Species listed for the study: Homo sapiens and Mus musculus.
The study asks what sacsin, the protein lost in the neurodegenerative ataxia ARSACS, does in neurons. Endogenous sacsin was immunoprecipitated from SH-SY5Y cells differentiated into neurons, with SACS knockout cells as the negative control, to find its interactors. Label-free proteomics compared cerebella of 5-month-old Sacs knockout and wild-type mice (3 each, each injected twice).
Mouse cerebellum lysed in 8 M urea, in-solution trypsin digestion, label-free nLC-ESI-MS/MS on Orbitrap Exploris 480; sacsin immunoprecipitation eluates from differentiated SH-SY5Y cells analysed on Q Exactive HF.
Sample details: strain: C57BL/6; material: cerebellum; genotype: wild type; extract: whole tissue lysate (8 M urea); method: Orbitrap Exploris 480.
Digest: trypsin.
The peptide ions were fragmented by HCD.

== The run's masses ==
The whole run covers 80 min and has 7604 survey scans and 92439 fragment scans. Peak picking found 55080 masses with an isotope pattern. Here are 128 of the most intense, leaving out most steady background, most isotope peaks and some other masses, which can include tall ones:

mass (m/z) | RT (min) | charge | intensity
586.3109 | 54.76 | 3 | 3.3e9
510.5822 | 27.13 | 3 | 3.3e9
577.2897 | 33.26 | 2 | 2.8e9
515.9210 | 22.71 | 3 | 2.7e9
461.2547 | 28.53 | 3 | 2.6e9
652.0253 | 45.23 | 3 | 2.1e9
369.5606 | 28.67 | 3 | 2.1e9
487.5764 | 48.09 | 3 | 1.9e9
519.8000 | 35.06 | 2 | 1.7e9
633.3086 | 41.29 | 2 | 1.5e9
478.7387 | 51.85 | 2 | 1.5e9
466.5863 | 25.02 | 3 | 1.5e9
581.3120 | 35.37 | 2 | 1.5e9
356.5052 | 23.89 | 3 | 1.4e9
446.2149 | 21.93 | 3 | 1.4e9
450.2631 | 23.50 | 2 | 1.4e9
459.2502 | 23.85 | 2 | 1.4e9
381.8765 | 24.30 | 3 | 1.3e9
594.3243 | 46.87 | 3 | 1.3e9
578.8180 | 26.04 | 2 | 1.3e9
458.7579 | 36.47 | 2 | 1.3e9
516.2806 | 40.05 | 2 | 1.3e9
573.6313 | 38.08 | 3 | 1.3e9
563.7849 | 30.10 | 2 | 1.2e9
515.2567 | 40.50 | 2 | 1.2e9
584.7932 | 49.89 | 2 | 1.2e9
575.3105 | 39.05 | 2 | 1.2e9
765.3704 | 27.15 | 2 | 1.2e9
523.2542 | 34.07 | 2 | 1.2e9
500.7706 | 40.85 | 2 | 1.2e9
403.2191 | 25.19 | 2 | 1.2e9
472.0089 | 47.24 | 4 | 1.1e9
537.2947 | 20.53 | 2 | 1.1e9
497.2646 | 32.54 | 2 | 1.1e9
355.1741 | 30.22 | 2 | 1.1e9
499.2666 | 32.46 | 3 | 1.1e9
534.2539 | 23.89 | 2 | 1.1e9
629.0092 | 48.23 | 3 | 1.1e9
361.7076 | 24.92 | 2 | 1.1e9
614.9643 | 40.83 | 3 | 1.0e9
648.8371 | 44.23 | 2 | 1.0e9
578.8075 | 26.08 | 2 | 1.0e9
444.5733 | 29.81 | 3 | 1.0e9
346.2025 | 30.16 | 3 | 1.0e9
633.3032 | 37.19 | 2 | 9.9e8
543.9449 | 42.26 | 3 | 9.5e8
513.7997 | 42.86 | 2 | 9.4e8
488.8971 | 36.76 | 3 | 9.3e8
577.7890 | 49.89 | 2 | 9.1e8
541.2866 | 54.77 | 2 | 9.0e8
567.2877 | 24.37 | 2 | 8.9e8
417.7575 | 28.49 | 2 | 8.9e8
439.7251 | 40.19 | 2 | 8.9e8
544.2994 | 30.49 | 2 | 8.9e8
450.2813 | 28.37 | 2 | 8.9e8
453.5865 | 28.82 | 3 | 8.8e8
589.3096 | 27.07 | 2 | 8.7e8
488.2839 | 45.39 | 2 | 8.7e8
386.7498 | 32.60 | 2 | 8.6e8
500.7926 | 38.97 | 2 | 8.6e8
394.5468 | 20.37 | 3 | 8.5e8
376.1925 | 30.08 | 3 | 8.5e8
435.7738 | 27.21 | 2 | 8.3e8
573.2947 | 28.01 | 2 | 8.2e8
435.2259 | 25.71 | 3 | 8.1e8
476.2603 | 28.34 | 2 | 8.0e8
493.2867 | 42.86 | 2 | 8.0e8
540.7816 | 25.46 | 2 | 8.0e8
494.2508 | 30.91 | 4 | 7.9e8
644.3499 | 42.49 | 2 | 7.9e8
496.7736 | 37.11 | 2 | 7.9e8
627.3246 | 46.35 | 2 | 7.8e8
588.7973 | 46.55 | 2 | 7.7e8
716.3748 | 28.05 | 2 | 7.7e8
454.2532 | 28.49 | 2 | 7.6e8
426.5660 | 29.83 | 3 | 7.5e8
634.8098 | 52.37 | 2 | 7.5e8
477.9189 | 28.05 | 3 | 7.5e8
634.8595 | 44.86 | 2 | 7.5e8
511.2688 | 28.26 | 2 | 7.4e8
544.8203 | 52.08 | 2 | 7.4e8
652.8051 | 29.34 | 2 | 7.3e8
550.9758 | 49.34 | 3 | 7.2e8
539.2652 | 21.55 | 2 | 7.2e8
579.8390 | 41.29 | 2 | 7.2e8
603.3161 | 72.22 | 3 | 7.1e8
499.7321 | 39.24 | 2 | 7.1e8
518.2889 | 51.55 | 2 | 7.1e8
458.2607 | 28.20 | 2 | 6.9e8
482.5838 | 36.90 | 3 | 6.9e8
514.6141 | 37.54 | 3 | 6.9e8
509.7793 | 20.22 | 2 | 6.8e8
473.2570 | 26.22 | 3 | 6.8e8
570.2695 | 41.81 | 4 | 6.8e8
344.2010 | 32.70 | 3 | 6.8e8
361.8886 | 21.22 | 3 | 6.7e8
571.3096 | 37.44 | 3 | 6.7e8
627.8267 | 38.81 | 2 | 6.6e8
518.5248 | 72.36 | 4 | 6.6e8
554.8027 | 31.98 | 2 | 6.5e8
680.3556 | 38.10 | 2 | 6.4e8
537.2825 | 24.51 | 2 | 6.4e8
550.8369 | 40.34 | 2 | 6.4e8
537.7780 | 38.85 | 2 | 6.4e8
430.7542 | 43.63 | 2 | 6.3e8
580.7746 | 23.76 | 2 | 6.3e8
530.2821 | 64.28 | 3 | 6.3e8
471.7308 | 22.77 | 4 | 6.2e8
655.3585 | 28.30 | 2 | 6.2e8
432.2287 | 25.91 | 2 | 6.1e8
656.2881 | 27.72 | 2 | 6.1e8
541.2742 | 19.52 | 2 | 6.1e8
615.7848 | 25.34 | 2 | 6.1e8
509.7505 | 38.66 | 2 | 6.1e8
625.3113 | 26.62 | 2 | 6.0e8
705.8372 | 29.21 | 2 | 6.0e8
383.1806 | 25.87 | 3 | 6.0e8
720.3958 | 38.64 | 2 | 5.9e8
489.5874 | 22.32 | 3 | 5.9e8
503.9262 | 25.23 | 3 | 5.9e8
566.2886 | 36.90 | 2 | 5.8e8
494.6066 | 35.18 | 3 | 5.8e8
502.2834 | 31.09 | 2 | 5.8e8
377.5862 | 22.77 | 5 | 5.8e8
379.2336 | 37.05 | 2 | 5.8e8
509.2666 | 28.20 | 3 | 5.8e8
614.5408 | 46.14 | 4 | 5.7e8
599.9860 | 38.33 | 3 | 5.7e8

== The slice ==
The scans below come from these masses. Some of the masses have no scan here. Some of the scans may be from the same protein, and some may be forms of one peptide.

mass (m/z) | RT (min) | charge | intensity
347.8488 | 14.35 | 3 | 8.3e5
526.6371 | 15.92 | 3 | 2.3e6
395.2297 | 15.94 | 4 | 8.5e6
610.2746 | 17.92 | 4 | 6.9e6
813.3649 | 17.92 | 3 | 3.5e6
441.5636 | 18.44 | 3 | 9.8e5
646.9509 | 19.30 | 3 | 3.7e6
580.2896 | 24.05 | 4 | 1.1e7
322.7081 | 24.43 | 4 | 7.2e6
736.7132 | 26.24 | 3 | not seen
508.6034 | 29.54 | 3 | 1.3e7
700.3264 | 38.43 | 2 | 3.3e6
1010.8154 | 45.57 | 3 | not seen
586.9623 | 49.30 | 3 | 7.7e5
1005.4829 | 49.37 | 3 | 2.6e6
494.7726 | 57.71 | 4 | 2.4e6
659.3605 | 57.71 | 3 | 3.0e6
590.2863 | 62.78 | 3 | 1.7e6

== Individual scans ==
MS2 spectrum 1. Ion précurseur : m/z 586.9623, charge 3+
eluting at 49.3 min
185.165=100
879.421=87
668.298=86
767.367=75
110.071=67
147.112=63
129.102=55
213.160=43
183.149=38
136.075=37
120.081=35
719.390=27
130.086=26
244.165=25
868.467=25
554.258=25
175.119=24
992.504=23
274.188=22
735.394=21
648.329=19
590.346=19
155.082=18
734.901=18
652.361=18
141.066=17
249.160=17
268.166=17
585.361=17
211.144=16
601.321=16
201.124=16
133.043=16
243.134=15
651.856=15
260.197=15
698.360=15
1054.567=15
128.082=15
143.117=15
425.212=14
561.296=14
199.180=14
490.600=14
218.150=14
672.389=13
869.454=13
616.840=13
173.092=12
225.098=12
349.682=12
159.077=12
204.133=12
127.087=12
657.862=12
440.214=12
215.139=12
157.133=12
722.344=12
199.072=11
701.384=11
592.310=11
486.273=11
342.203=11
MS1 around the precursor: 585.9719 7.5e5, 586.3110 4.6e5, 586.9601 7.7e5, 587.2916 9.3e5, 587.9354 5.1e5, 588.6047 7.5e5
Labelled peaks: Imm-H = 110.071, y_1-H2O = 129.102, y_1-NH3 = 130.086, Imm-C(cam) = 133.043, y_1 = 147.112, y_2-NH3 = 201.124, y_2 = 218.150, b_2 = 225.098, b_4 = 425.212, y_8²⁺ = 440.214, b_5 = 554.258, y_6 = 590.346, b_6 = 668.298, y_7-H2O = 701.384, y_7 = 719.390, b_7 = 767.367, y_8 = 879.421, y_9 = 992.504
Proposed sequence: HSSLENVLC[Carbamidomethyl]ETSLAAK (confidence 0.99)

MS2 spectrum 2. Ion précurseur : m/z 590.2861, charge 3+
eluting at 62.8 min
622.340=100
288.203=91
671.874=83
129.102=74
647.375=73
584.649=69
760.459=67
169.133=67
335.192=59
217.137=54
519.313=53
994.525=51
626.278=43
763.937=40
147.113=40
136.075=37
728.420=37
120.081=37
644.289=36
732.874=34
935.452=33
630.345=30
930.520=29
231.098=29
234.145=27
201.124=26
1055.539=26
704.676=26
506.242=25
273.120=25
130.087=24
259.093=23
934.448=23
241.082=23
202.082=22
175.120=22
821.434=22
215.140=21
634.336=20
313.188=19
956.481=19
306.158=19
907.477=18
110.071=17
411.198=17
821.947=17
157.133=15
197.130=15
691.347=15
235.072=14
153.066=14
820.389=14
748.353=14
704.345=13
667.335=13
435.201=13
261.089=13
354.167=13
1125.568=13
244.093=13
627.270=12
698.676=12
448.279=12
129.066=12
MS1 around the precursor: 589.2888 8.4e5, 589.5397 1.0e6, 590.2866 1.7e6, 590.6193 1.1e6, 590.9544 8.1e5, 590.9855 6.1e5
Labelled peaks: y_1-H2O = 129.102, y_1-NH3 = 130.087, y_1 = 147.113, a_2 = 231.098, y_2 = 234.145, b_2-H2O = 241.082, b_2 = 259.093, int SNA = 273.120, int IQA = 313.188, y_3 = 335.192, b_3-H2O = 354.167, y_4 = 448.279, y_5 = 519.313, b_6-H2O = 626.278, b_6-NH3 = 627.270, y_6-NH3 = 630.345, b_6 = 644.289, y_6 = 647.375, y_7 = 760.459, y_9-CH4SO = 930.520, y_9 = 994.525, y_10 = 1125.568
Proposed sequence: EELSNAMSM[Oxidation]IQAITSK (confidence 0.99)

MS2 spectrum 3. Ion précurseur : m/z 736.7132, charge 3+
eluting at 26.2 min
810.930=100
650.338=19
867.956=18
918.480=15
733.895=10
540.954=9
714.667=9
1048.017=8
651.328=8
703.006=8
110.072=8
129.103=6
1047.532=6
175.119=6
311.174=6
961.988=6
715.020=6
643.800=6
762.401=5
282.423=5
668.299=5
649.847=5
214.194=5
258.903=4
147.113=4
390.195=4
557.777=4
Labelled peaks: y_1 = 175.119, y_12²⁺ = 649.847, y_14²⁺ = 733.895, y_15²⁺ = 762.401, y_16²⁺ = 810.930, y_17²⁺ = 867.956, y_18²⁺ = 918.480, y_19²⁺ = 961.988, y_21²⁺ = 1047.532
Proposed sequence: IGNSTNPGPALATNPQNAASRR selected as M+1 (confidence 0.85)

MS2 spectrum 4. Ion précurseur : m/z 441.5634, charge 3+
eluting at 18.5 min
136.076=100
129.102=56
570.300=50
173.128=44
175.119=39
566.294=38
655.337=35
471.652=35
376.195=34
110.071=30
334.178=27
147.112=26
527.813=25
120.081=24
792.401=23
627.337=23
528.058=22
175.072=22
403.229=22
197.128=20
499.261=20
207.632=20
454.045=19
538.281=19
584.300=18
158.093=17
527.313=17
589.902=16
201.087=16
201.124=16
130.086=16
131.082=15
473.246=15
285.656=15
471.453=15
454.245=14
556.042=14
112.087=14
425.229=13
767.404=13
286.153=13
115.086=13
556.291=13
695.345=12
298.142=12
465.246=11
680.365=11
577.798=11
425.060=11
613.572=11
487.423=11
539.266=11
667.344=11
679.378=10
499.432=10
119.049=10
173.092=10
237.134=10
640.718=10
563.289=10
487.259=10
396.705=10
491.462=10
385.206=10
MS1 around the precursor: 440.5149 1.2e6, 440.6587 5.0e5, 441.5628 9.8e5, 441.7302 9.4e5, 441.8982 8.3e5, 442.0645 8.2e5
Labelled peaks: Imm-R-NH3 = 112.087, y_1-NH3 = 158.093, y_1 = 175.119, y_6²⁺ = 285.656, y_7²⁺ = 334.178, y_9-NH3²⁺ = 396.705, b_9²⁺ = 425.229, y_5 = 473.246, b_6-H2O = 566.294, y_6 = 570.300, b_6 = 584.300, a_7 = 627.337, b_7 = 655.337, y_7 = 667.344, y_9-NH3 = 792.401
Proposed sequence: RMAGPAAPPGGSPR selected as M+1 (confidence 0.55)

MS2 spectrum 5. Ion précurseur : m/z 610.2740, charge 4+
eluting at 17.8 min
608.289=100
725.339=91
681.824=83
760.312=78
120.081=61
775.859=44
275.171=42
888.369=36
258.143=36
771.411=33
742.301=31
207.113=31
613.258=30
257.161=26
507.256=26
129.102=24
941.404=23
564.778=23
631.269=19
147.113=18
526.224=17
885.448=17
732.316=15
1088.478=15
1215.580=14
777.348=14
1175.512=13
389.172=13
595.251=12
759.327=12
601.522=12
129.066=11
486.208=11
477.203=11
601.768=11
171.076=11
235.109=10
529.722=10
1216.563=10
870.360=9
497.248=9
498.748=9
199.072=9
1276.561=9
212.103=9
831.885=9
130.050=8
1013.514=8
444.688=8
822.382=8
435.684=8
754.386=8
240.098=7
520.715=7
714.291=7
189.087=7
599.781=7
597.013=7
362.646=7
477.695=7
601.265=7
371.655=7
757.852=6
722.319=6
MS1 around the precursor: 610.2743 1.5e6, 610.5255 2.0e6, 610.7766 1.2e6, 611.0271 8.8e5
Labelled peaks: Imm-F = 120.081, y_1-H2O = 129.102, y_1 = 147.113, int TS-H2O = 171.076, int TS = 189.087, int SF-CO = 207.113, int NP = 212.103, int SF = 235.109, y_2-H2O = 257.161, y_2-NH3 = 258.143, y_2 = 275.171, b_6-H2O²⁺ = 371.655, b_7-H2O²⁺ = 435.684, b_7²⁺ = 444.688, b_8-H2O²⁺ = 486.208, int PRQD = 497.248, y_8-NH3²⁺ = 498.748, y_8²⁺ = 507.256, b_4-H2O = 526.224, b_9-H2O²⁺ = 529.722, y_9²⁺ = 564.778, y_10-NH3²⁺ = 599.781, y_10²⁺ = 608.289, b_5-H2O = 613.258, b_5 = 631.269, y_11²⁺ = 681.824, y_12²⁺ = 725.339, a_6 = 732.316, b_6-H2O = 742.301, y_6-NH3 = 754.386, b_6 = 760.312, y_6 = 771.411, y_13²⁺ = 775.859, b_7-H2O = 870.360, y_7 = 885.448, b_7 = 888.369, y_8 = 1013.514, y_10 = 1215.580
Proposed sequence: EERESEQTSFSDQNPRQDQK (confidence 0.99)

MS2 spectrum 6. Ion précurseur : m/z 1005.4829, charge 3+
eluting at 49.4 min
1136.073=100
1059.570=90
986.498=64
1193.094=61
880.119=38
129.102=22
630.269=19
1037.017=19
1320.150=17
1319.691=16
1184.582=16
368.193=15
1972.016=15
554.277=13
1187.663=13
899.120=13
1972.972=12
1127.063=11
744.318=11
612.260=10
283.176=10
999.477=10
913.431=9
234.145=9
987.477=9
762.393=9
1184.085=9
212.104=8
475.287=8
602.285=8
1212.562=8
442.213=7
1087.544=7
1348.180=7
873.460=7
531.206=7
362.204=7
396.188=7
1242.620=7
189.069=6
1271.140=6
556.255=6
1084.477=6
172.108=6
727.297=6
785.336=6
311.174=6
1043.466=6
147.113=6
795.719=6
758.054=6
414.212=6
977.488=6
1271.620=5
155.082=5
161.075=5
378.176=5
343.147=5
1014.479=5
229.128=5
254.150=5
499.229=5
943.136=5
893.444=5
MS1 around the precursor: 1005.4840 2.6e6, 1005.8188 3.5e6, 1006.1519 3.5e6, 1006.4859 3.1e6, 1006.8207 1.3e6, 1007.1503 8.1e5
Labelled peaks: y_1-H2O = 129.102, y_1 = 147.113, int GP = 155.082, a_2 = 161.075, b_2 = 189.069, int NP = 212.104, y_2 = 234.145, int PGV = 254.150, int VNP = 311.174, int MGPG = 343.147, y_3 = 362.204, int PGVN = 368.193, y_4 = 475.287, b_6 = 531.206, b_7-H2O = 612.260, b_7 = 630.269, b_8-NH3 = 727.297, b_8 = 744.318, y_7 = 762.393, y_26³⁺ = 899.120, y_18-H2O²⁺ = 977.488, y_18²⁺ = 986.498, parent-H2O³⁺ = 999.477, y_19²⁺ = 1037.017, b_11 = 1043.466, y_10 = 1059.570, y_20²⁺ = 1087.544, y_21-H2O²⁺ = 1127.063, y_21²⁺ = 1136.073, y_22-H2O²⁺ = 1184.085, y_22-NH3²⁺ = 1184.582, y_11 = 1187.663, y_22²⁺ = 1193.094, y_23²⁺ = 1242.620, y_24²⁺ = 1271.140, y_26²⁺ = 1348.180
Proposed sequence: GMMGPGVNPTTPESDENLKPSLSAEIQSK (confidence 0.99)

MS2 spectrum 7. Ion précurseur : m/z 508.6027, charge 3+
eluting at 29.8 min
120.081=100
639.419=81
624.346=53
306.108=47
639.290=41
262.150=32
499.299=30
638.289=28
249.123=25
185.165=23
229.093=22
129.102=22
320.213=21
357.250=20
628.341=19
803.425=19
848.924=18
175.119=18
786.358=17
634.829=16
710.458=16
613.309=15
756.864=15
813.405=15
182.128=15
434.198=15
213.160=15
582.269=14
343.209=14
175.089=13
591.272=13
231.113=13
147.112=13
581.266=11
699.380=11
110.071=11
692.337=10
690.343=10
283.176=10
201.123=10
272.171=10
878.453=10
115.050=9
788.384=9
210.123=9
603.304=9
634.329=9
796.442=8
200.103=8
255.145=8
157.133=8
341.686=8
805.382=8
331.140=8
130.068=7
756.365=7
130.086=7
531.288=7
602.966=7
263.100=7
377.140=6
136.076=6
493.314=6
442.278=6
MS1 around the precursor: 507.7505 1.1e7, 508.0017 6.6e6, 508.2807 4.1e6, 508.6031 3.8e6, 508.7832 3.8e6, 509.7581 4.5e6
Labelled peaks: Imm-F = 120.081, y_1 = 175.119, a_2 = 249.123, y_2-NH3 = 255.145, y_2 = 272.171, y_3 = 343.209, y_4 = 442.278, y_5 = 499.299, b_5-H2O = 613.309, y_12²⁺ = 624.346, y_6 = 628.341, y_7 = 699.380, b_8-H2O = 878.453
Proposed sequence: EFPRTPPAEGVAPR (confidence 0.99)
Likely co-fragmented peptide: GGNFGFGDSR, 2+, precursor 507.22. Ions: b_2 = 115.050, b_3 = 229.093, y_2 = 262.150, y_4 = 434.198, y_5 = 581.266, y_6 = 638.289

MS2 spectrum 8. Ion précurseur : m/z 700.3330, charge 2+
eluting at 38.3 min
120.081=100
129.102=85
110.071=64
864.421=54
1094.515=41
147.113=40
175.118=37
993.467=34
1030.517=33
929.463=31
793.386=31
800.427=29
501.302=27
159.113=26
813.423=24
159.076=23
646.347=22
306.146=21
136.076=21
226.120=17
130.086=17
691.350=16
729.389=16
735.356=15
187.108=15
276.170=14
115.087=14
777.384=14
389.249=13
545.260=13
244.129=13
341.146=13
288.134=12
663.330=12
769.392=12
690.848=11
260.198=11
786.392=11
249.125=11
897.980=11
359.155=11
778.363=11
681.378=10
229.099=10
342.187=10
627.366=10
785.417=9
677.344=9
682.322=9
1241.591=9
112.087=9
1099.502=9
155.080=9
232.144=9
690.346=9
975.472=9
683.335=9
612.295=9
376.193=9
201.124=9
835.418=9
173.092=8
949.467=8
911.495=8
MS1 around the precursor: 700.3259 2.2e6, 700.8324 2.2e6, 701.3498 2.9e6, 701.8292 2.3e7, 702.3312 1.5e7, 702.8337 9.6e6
Labelled peaks: Imm-R-NH3 = 112.087, Imm-F = 120.081, b_2 = 159.076, y_1 = 175.118, y_2 = 276.170, b_3-H2O = 288.134, b_3 = 306.146, y_3 = 389.249, y_10-H2O²⁺ = 612.295, y_5 = 646.347, y_6-CH4SO = 729.389, y_6 = 793.386, y_7-CH4SO = 800.427, y_7 = 864.421, y_8-CH4SO = 929.463, y_8-H2O = 975.472, y_8 = 993.467, y_9-CH4SO = 1030.517, y_9 = 1094.515, y_10 = 1241.591
Proposed sequence: TGFTEAM[Oxidation]QELTR (confidence 0.90)

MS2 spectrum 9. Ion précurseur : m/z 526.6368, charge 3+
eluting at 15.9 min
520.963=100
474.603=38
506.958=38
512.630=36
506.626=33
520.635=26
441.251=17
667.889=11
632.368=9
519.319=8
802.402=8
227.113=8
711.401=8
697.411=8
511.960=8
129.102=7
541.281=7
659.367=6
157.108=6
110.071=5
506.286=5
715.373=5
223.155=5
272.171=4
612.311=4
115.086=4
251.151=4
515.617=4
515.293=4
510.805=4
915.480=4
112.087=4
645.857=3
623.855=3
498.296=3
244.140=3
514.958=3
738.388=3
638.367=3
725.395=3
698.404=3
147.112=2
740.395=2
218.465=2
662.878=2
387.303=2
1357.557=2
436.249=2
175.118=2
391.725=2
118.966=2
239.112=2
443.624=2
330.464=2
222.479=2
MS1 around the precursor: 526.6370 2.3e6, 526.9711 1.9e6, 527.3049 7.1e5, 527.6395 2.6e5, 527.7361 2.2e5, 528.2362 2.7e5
Labelled peaks: Imm-R-NH3 = 112.087, y_1-H2O = 157.108, y_1 = 175.118, b_2-NH3 = 227.113, b_2 = 244.140, y_2 = 272.171, b_8²⁺ = 441.251, y_9-NH3²⁺ = 510.805, y_9²⁺ = 519.319, parent-H2O³⁺ = 520.635, parent-NH3³⁺ = 520.963, b_6 = 612.311, y_11-NH3²⁺ = 623.855, y_11²⁺ = 632.368, y_12-NH3²⁺ = 659.367, y_12²⁺ = 667.889, y_6 = 697.411, b_7 = 725.395
Proposed sequence: SRAPEALRPTARPR (confidence 0.99)

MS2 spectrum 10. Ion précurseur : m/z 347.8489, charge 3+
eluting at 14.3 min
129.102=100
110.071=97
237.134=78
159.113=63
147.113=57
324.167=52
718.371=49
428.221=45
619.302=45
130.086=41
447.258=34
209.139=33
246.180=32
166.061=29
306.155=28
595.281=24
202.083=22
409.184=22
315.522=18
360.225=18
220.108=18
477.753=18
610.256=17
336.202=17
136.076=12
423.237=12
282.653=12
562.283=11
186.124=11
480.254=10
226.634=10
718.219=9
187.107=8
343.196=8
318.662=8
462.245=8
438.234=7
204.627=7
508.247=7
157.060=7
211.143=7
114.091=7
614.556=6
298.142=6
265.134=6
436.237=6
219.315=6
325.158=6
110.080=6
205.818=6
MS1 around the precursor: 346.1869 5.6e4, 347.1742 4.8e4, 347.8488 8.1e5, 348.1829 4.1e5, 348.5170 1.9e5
Labelled peaks: Imm-H = 110.071, y_1-H2O = 129.102, y_1-NH3 = 130.086, y_1 = 147.113, a_2 = 159.113, b_2 = 187.107, int SN = 202.083, int VH-CO = 209.139, int VH = 237.134, y_2 = 246.180, b_6²⁺ = 298.142, b_3-H2O = 306.155, b_3 = 324.167, int VHV = 336.202, y_3-NH3 = 343.196, y_3 = 360.225, int HVGD = 409.184, b_4 = 423.237, y_8²⁺ = 428.221, y_4 = 447.258, b_5-H2O = 462.245, y_9²⁺ = 477.753, b_5 = 480.254, y_5 = 562.283, b_6 = 595.281, y_6 = 619.302, y_7 = 718.371
Proposed sequence: SVHVGDSNVK (confidence 0.99)

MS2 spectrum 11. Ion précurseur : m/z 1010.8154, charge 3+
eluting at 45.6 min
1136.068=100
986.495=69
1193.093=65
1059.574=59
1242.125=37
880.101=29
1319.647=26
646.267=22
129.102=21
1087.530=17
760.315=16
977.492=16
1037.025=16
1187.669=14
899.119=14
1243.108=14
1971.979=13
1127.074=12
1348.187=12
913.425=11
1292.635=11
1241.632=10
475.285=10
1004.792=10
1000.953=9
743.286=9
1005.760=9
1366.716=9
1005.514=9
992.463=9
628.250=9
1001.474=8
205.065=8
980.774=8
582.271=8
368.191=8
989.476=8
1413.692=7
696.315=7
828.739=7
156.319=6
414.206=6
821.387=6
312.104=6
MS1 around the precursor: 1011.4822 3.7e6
Against scan 6, the neutral mass is about 16.00 Da heavier. Shared peaks include that scan's y_11, y_18²⁺, y_19²⁺, y_20²⁺, y_21²⁺, y_22²⁺, y_26²⁺ and y_26³⁺. Moved by the same mass: that scan's b_2 to 205.065, b_7 to 646.267, b_8 to 760.315.
Labelled peaks: y_1-H2O = 129.102, b_2 = 205.065, int PGVN = 368.191, y_4 = 475.285, b_7-CH4SO = 582.271, b_7-H2O = 628.250, b_7 = 646.267, b_8-CH4SO = 696.315, b_8-NH3 = 743.286, b_8 = 760.315, y_26³⁺ = 899.119, y_18-H2O²⁺ = 977.492, y_18²⁺ = 986.495, y_19²⁺ = 1037.025, y_10 = 1059.574, y_20²⁺ = 1087.530, y_21-H2O²⁺ = 1127.074, y_21²⁺ = 1136.068, y_11 = 1187.669, y_22²⁺ = 1193.093, y_25²⁺ = 1319.647, y_26²⁺ = 1348.187, y_27²⁺ = 1413.692, y_18 = 1971.979
Proposed sequence: GM[Oxidation]MGPGVNPTTPESDENLKPSLSAEIQSK (confidence 0.85); else GMM[Oxidation]GPGVNPTTPESDENLKPSLSAEIQSK (confidence 0.05)
The site of the modification is ambiguous.

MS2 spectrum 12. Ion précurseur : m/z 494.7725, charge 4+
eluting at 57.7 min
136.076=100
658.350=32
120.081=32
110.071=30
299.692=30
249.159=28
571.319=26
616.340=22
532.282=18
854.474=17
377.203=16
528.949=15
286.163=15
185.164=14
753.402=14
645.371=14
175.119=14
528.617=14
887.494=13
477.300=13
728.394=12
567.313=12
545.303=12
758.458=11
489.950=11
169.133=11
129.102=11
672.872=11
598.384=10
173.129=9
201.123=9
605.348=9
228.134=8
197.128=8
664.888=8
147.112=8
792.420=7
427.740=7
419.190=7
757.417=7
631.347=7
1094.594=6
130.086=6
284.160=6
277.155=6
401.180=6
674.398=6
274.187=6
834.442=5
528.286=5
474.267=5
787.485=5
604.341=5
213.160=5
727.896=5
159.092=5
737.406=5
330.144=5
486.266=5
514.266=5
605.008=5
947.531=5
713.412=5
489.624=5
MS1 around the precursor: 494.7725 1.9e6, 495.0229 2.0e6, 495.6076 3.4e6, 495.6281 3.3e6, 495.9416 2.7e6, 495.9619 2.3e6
Labelled peaks: Imm-H = 110.071, Imm-Y = 136.076, y_1 = 175.119, a_2 = 249.159, b_2 = 277.155, y_6²⁺ = 377.203, b_4-H2O = 486.266, y_4 = 545.303, y_14³⁺ = 567.313, y_10²⁺ = 604.341, y_15³⁺ = 605.008, y_15³⁺+i = 605.348, y_5 = 616.340, y_11²⁺ = 672.872, y_12-H2O²⁺ = 727.896, y_12-NH3²⁺ = 728.394, y_6 = 753.402, y_13-NH3²⁺ = 792.420, y_9 = 1094.594
Proposed sequence: YLVQQHLDLLHALQER (confidence 0.99)
Likely co-fragmented peptide: EAFAIVPVSPAEVR, 3+, precursor 495.61. Ions: y_2 = 274.187, b_4 = 419.190, y_4 = 474.267, y_5 = 571.319, b_6 = 631.347, y_6 = 658.350, y_7 = 757.417, y_8 = 854.474

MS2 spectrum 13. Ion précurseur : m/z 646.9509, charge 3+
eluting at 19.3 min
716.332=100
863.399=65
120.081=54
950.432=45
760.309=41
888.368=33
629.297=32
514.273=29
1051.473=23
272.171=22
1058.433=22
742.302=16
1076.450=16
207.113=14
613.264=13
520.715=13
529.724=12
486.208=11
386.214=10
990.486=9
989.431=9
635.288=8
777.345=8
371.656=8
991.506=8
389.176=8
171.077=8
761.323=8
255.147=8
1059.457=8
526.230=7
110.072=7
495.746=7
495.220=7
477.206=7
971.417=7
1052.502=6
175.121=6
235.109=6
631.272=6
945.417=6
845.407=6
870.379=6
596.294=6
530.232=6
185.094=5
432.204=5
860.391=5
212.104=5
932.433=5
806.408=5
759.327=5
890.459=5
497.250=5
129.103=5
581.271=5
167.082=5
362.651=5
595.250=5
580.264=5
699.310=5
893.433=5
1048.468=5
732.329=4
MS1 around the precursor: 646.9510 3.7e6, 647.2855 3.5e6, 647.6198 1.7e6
Compared with scan 5, the neutral mass is about 499.24 Da lighter. Shared peaks include that scan's b_5, b_6 and b_7. Moved by the same mass, divided by the ion's charge: scan 5's y_6 to 272.171 (y_2 here), y_7 to 386.214 (y_3 here), y_8 to 514.273 (y_4 here), y_10 to 716.332 (y_6 here), y_11²⁺ to 432.204 (y_7²⁺ here).
Labelled peaks: Imm-F = 120.081, y_1 = 175.121, int SF-CO = 207.113, int NP = 212.104, int SF = 235.109, y_2-NH3 = 255.147, y_2 = 272.171, b_6-H2O²⁺ = 371.656, y_3 = 386.214, y_7²⁺ = 432.204, b_8-H2O²⁺ = 486.208, y_4-NH3 = 497.250, y_4 = 514.273, b_4-H2O = 526.230, b_9-H2O²⁺ = 529.724, y_10-H2O²⁺ = 581.271, b_5-H2O = 613.264, y_5 = 629.297, b_5 = 631.272, y_6-NH3 = 699.310, y_6 = 716.332, b_6-H2O = 742.302, b_6 = 760.309, y_7 = 863.399, b_7 = 888.368, y_8 = 950.432, b_8-H2O = 971.417, y_9 = 1051.473, b_9-H2O = 1058.433, b_9 = 1076.450
Proposed sequence: EERESEQTSFSDQNPR (confidence 0.99)

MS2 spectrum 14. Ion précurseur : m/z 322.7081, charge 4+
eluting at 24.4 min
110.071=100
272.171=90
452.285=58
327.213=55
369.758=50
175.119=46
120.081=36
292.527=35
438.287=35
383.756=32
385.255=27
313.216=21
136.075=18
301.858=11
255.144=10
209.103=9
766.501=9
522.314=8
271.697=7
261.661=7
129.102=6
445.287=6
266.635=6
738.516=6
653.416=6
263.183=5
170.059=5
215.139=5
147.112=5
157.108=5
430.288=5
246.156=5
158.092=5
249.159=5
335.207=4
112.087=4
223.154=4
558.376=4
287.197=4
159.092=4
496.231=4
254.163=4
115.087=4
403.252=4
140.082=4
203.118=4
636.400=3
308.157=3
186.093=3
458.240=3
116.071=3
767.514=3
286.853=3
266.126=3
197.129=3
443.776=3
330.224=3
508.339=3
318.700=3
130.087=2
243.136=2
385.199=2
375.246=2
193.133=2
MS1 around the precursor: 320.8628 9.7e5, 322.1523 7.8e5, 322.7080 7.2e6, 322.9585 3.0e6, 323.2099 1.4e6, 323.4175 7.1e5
Labelled peaks: Imm-H = 110.071, Imm-R-NH3 = 112.087, b_2²⁺ = 157.108, y_1-NH3 = 158.092, y_1 = 175.119, y_3²⁺ = 193.133, y_2-H2O = 254.163, y_2-NH3 = 255.144, y_4²⁺ = 261.661, b_4²⁺ = 263.183, y_2 = 272.171, b_7³⁺ = 301.858, b_5-NH3²⁺ = 318.700, b_5²⁺ = 327.213, b_6-NH3²⁺ = 375.246, b_6²⁺ = 383.756, y_3 = 385.255, b_7-NH3²⁺ = 443.776, b_7²⁺ = 452.285, b_4-NH3 = 508.339, y_4 = 522.314, b_5 = 653.416, b_6 = 766.501
Proposed sequence: RRLVQIHIPR (confidence 0.99)

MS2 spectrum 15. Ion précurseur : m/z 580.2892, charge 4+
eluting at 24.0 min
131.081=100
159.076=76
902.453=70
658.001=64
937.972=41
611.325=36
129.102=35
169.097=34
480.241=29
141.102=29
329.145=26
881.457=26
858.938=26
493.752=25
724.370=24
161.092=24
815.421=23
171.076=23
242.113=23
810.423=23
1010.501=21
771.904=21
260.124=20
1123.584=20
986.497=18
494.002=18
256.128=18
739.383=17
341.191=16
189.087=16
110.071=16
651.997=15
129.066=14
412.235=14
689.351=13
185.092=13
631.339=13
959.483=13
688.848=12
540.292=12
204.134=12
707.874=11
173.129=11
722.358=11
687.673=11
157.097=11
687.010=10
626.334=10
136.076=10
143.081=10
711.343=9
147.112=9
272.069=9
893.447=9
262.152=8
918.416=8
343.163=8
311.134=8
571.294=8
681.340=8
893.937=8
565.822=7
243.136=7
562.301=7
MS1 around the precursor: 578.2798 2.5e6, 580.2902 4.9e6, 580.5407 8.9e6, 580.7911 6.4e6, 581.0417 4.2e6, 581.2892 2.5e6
Labelled peaks: Imm-H = 110.071, int GA = 129.066, y_1-H2O = 129.102, a_2 = 131.081, Imm-Y = 136.076, int PA-CO = 141.102, int AA = 143.081, y_1 = 147.112, int SP-CO = 157.097, b_2 = 159.076, int TS-CO = 161.092, int PA = 169.097, int TS-H2O = 171.076, int SP = 185.092, int TS = 189.087, y_2 = 204.134, b_3-H2O = 242.113, int SPA = 256.128, b_3 = 260.124, b_4-H2O = 329.145, y_3 = 341.191, int SPAS = 343.163, y_5 = 540.292, y_11²⁺ = 562.301, y_6 = 611.325, y_20³⁺ = 658.001, y_21³⁺ = 687.010, y_13²⁺ = 707.874, y_7-NH3 = 722.358, y_7 = 739.383, y_15²⁺ = 771.904, y_8 = 810.423, y_16²⁺ = 815.421, y_17²⁺ = 858.938, y_9 = 881.457, y_18-H2O²⁺ = 893.447, y_18-NH3²⁺ = 893.937, y_18²⁺ = 902.453, y_19²⁺ = 937.972, y_20²⁺ = 986.497, y_10 = 1010.501, y_11 = 1123.584
Proposed sequence: SATSPASSSGAYKLEAAQAQAHGK (confidence 0.99)

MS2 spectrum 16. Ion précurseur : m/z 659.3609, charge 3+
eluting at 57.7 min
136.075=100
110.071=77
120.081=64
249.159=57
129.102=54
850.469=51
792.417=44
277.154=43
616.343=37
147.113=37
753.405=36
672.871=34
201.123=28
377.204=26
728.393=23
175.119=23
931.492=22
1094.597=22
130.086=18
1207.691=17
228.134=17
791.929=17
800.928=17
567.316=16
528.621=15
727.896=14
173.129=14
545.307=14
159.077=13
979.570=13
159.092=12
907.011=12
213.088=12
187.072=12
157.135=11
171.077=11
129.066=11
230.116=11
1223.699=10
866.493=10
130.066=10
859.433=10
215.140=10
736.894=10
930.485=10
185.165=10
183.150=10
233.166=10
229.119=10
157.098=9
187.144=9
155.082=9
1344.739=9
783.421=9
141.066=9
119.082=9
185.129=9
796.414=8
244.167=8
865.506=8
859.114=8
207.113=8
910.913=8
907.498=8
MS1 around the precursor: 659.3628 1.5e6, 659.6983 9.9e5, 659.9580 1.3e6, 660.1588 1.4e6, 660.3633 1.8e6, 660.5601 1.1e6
Same neutral mass as scan 12, in a different charge state and at about the same time. Shared peaks include scan 12's y_1, y_4, y_5, y_6, y_6²⁺, y_9, y_11²⁺ and y_14³⁺.
Labelled peaks: Imm-H = 110.071, Imm-Y = 136.075, int AL-CO = 157.135, y_1 = 175.119, int AL = 185.129, int LD-CO = 201.123, int VQ = 228.134, int LD = 229.119, a_2 = 249.159, b_2 = 277.154, y_6²⁺ = 377.204, y_4 = 545.307, y_14³⁺ = 567.316, y_5 = 616.343, y_11²⁺ = 672.871, y_12-H2O²⁺ = 727.896, y_12-NH3²⁺ = 728.393, y_12²⁺ = 736.894, y_6 = 753.405, y_13-H2O²⁺ = 791.929, y_13-NH3²⁺ = 792.417, y_13²⁺ = 800.928, y_14²⁺ = 850.469, y_7 = 866.493, y_15²⁺ = 907.011, y_8 = 979.570, y_9 = 1094.597, y_10 = 1207.691, b_10 = 1223.699, y_11 = 1344.739
Proposed sequence: YLVQQHLDLLHALQER (confidence 0.99)

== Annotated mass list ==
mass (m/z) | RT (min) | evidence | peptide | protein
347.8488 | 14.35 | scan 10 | SVHVGDSNVK | Arhgef33
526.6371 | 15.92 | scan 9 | SRAPEALRPTARPR | Cacna1a
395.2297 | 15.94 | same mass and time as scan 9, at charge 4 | SRAPEALRPTARPR | Cacna1a
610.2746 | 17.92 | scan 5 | EERESEQTSFSDQNPRQDQK | Arhgef33
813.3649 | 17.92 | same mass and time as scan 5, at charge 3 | EERESEQTSFSDQNPRQDQK | Arhgef33
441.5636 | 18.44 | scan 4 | RMAGPAAPPGGSPR selected as M+1 (uncertain) | Cacna1a, if the peptide is right
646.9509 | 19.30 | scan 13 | EERESEQTSFSDQNPR | Arhgef33
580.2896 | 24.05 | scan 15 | SATSPASSSGAYKLEAAQAQAHGK | Arhgef33
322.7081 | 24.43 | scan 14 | RRLVQIHIPR | Serpina1b
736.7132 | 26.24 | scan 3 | IGNSTNPGPALATNPQNAASRR selected as M+1 | Cacna1a
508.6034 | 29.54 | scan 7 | EFPRTPPAEGVAPR | Arhgef33
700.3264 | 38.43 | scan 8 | TGFTEAM[Oxidation]QELTR | Arhgef33
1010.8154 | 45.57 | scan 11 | GM[Oxidation]MGPGVNPTTPESDENLKPSLSAEIQSK (site uncertain) | Arhgef33
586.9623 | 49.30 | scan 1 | HSSLENVLC[Carbamidomethyl]ETSLAAK | Arhgef33
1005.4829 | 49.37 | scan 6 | GMMGPGVNPTTPESDENLKPSLSAEIQSK | Arhgef33
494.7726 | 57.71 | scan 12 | YLVQQHLDLLHALQER | Arhgef33
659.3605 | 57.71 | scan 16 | YLVQQHLDLLHALQER | Arhgef33
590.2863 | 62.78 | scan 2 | EELSNAMSM[Oxidation]IQAITSK | Arhgef33

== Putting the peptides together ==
- Scans 1, 2, 5, 6, 7, 8, 10, 11, 12, 13, 15 and 16: 10 peptides of Rho guanine nucleotide exchange factor 33 (Arhgef33, Q8BW86). These scans cover residues 35-46, 81-96, 182-220, 258-273, 323-338, 687-710, 720-733 and 801-820 of its 850 residues.
- Scans 3 and 9: 2 peptides of Voltage-dependent P/Q-type calcium channel subunit alpha-1A (Cacna1a, P97445). These scans cover residues 839-852 and 1055-1076 of its 2368 residues. Scan 4 may belong here too.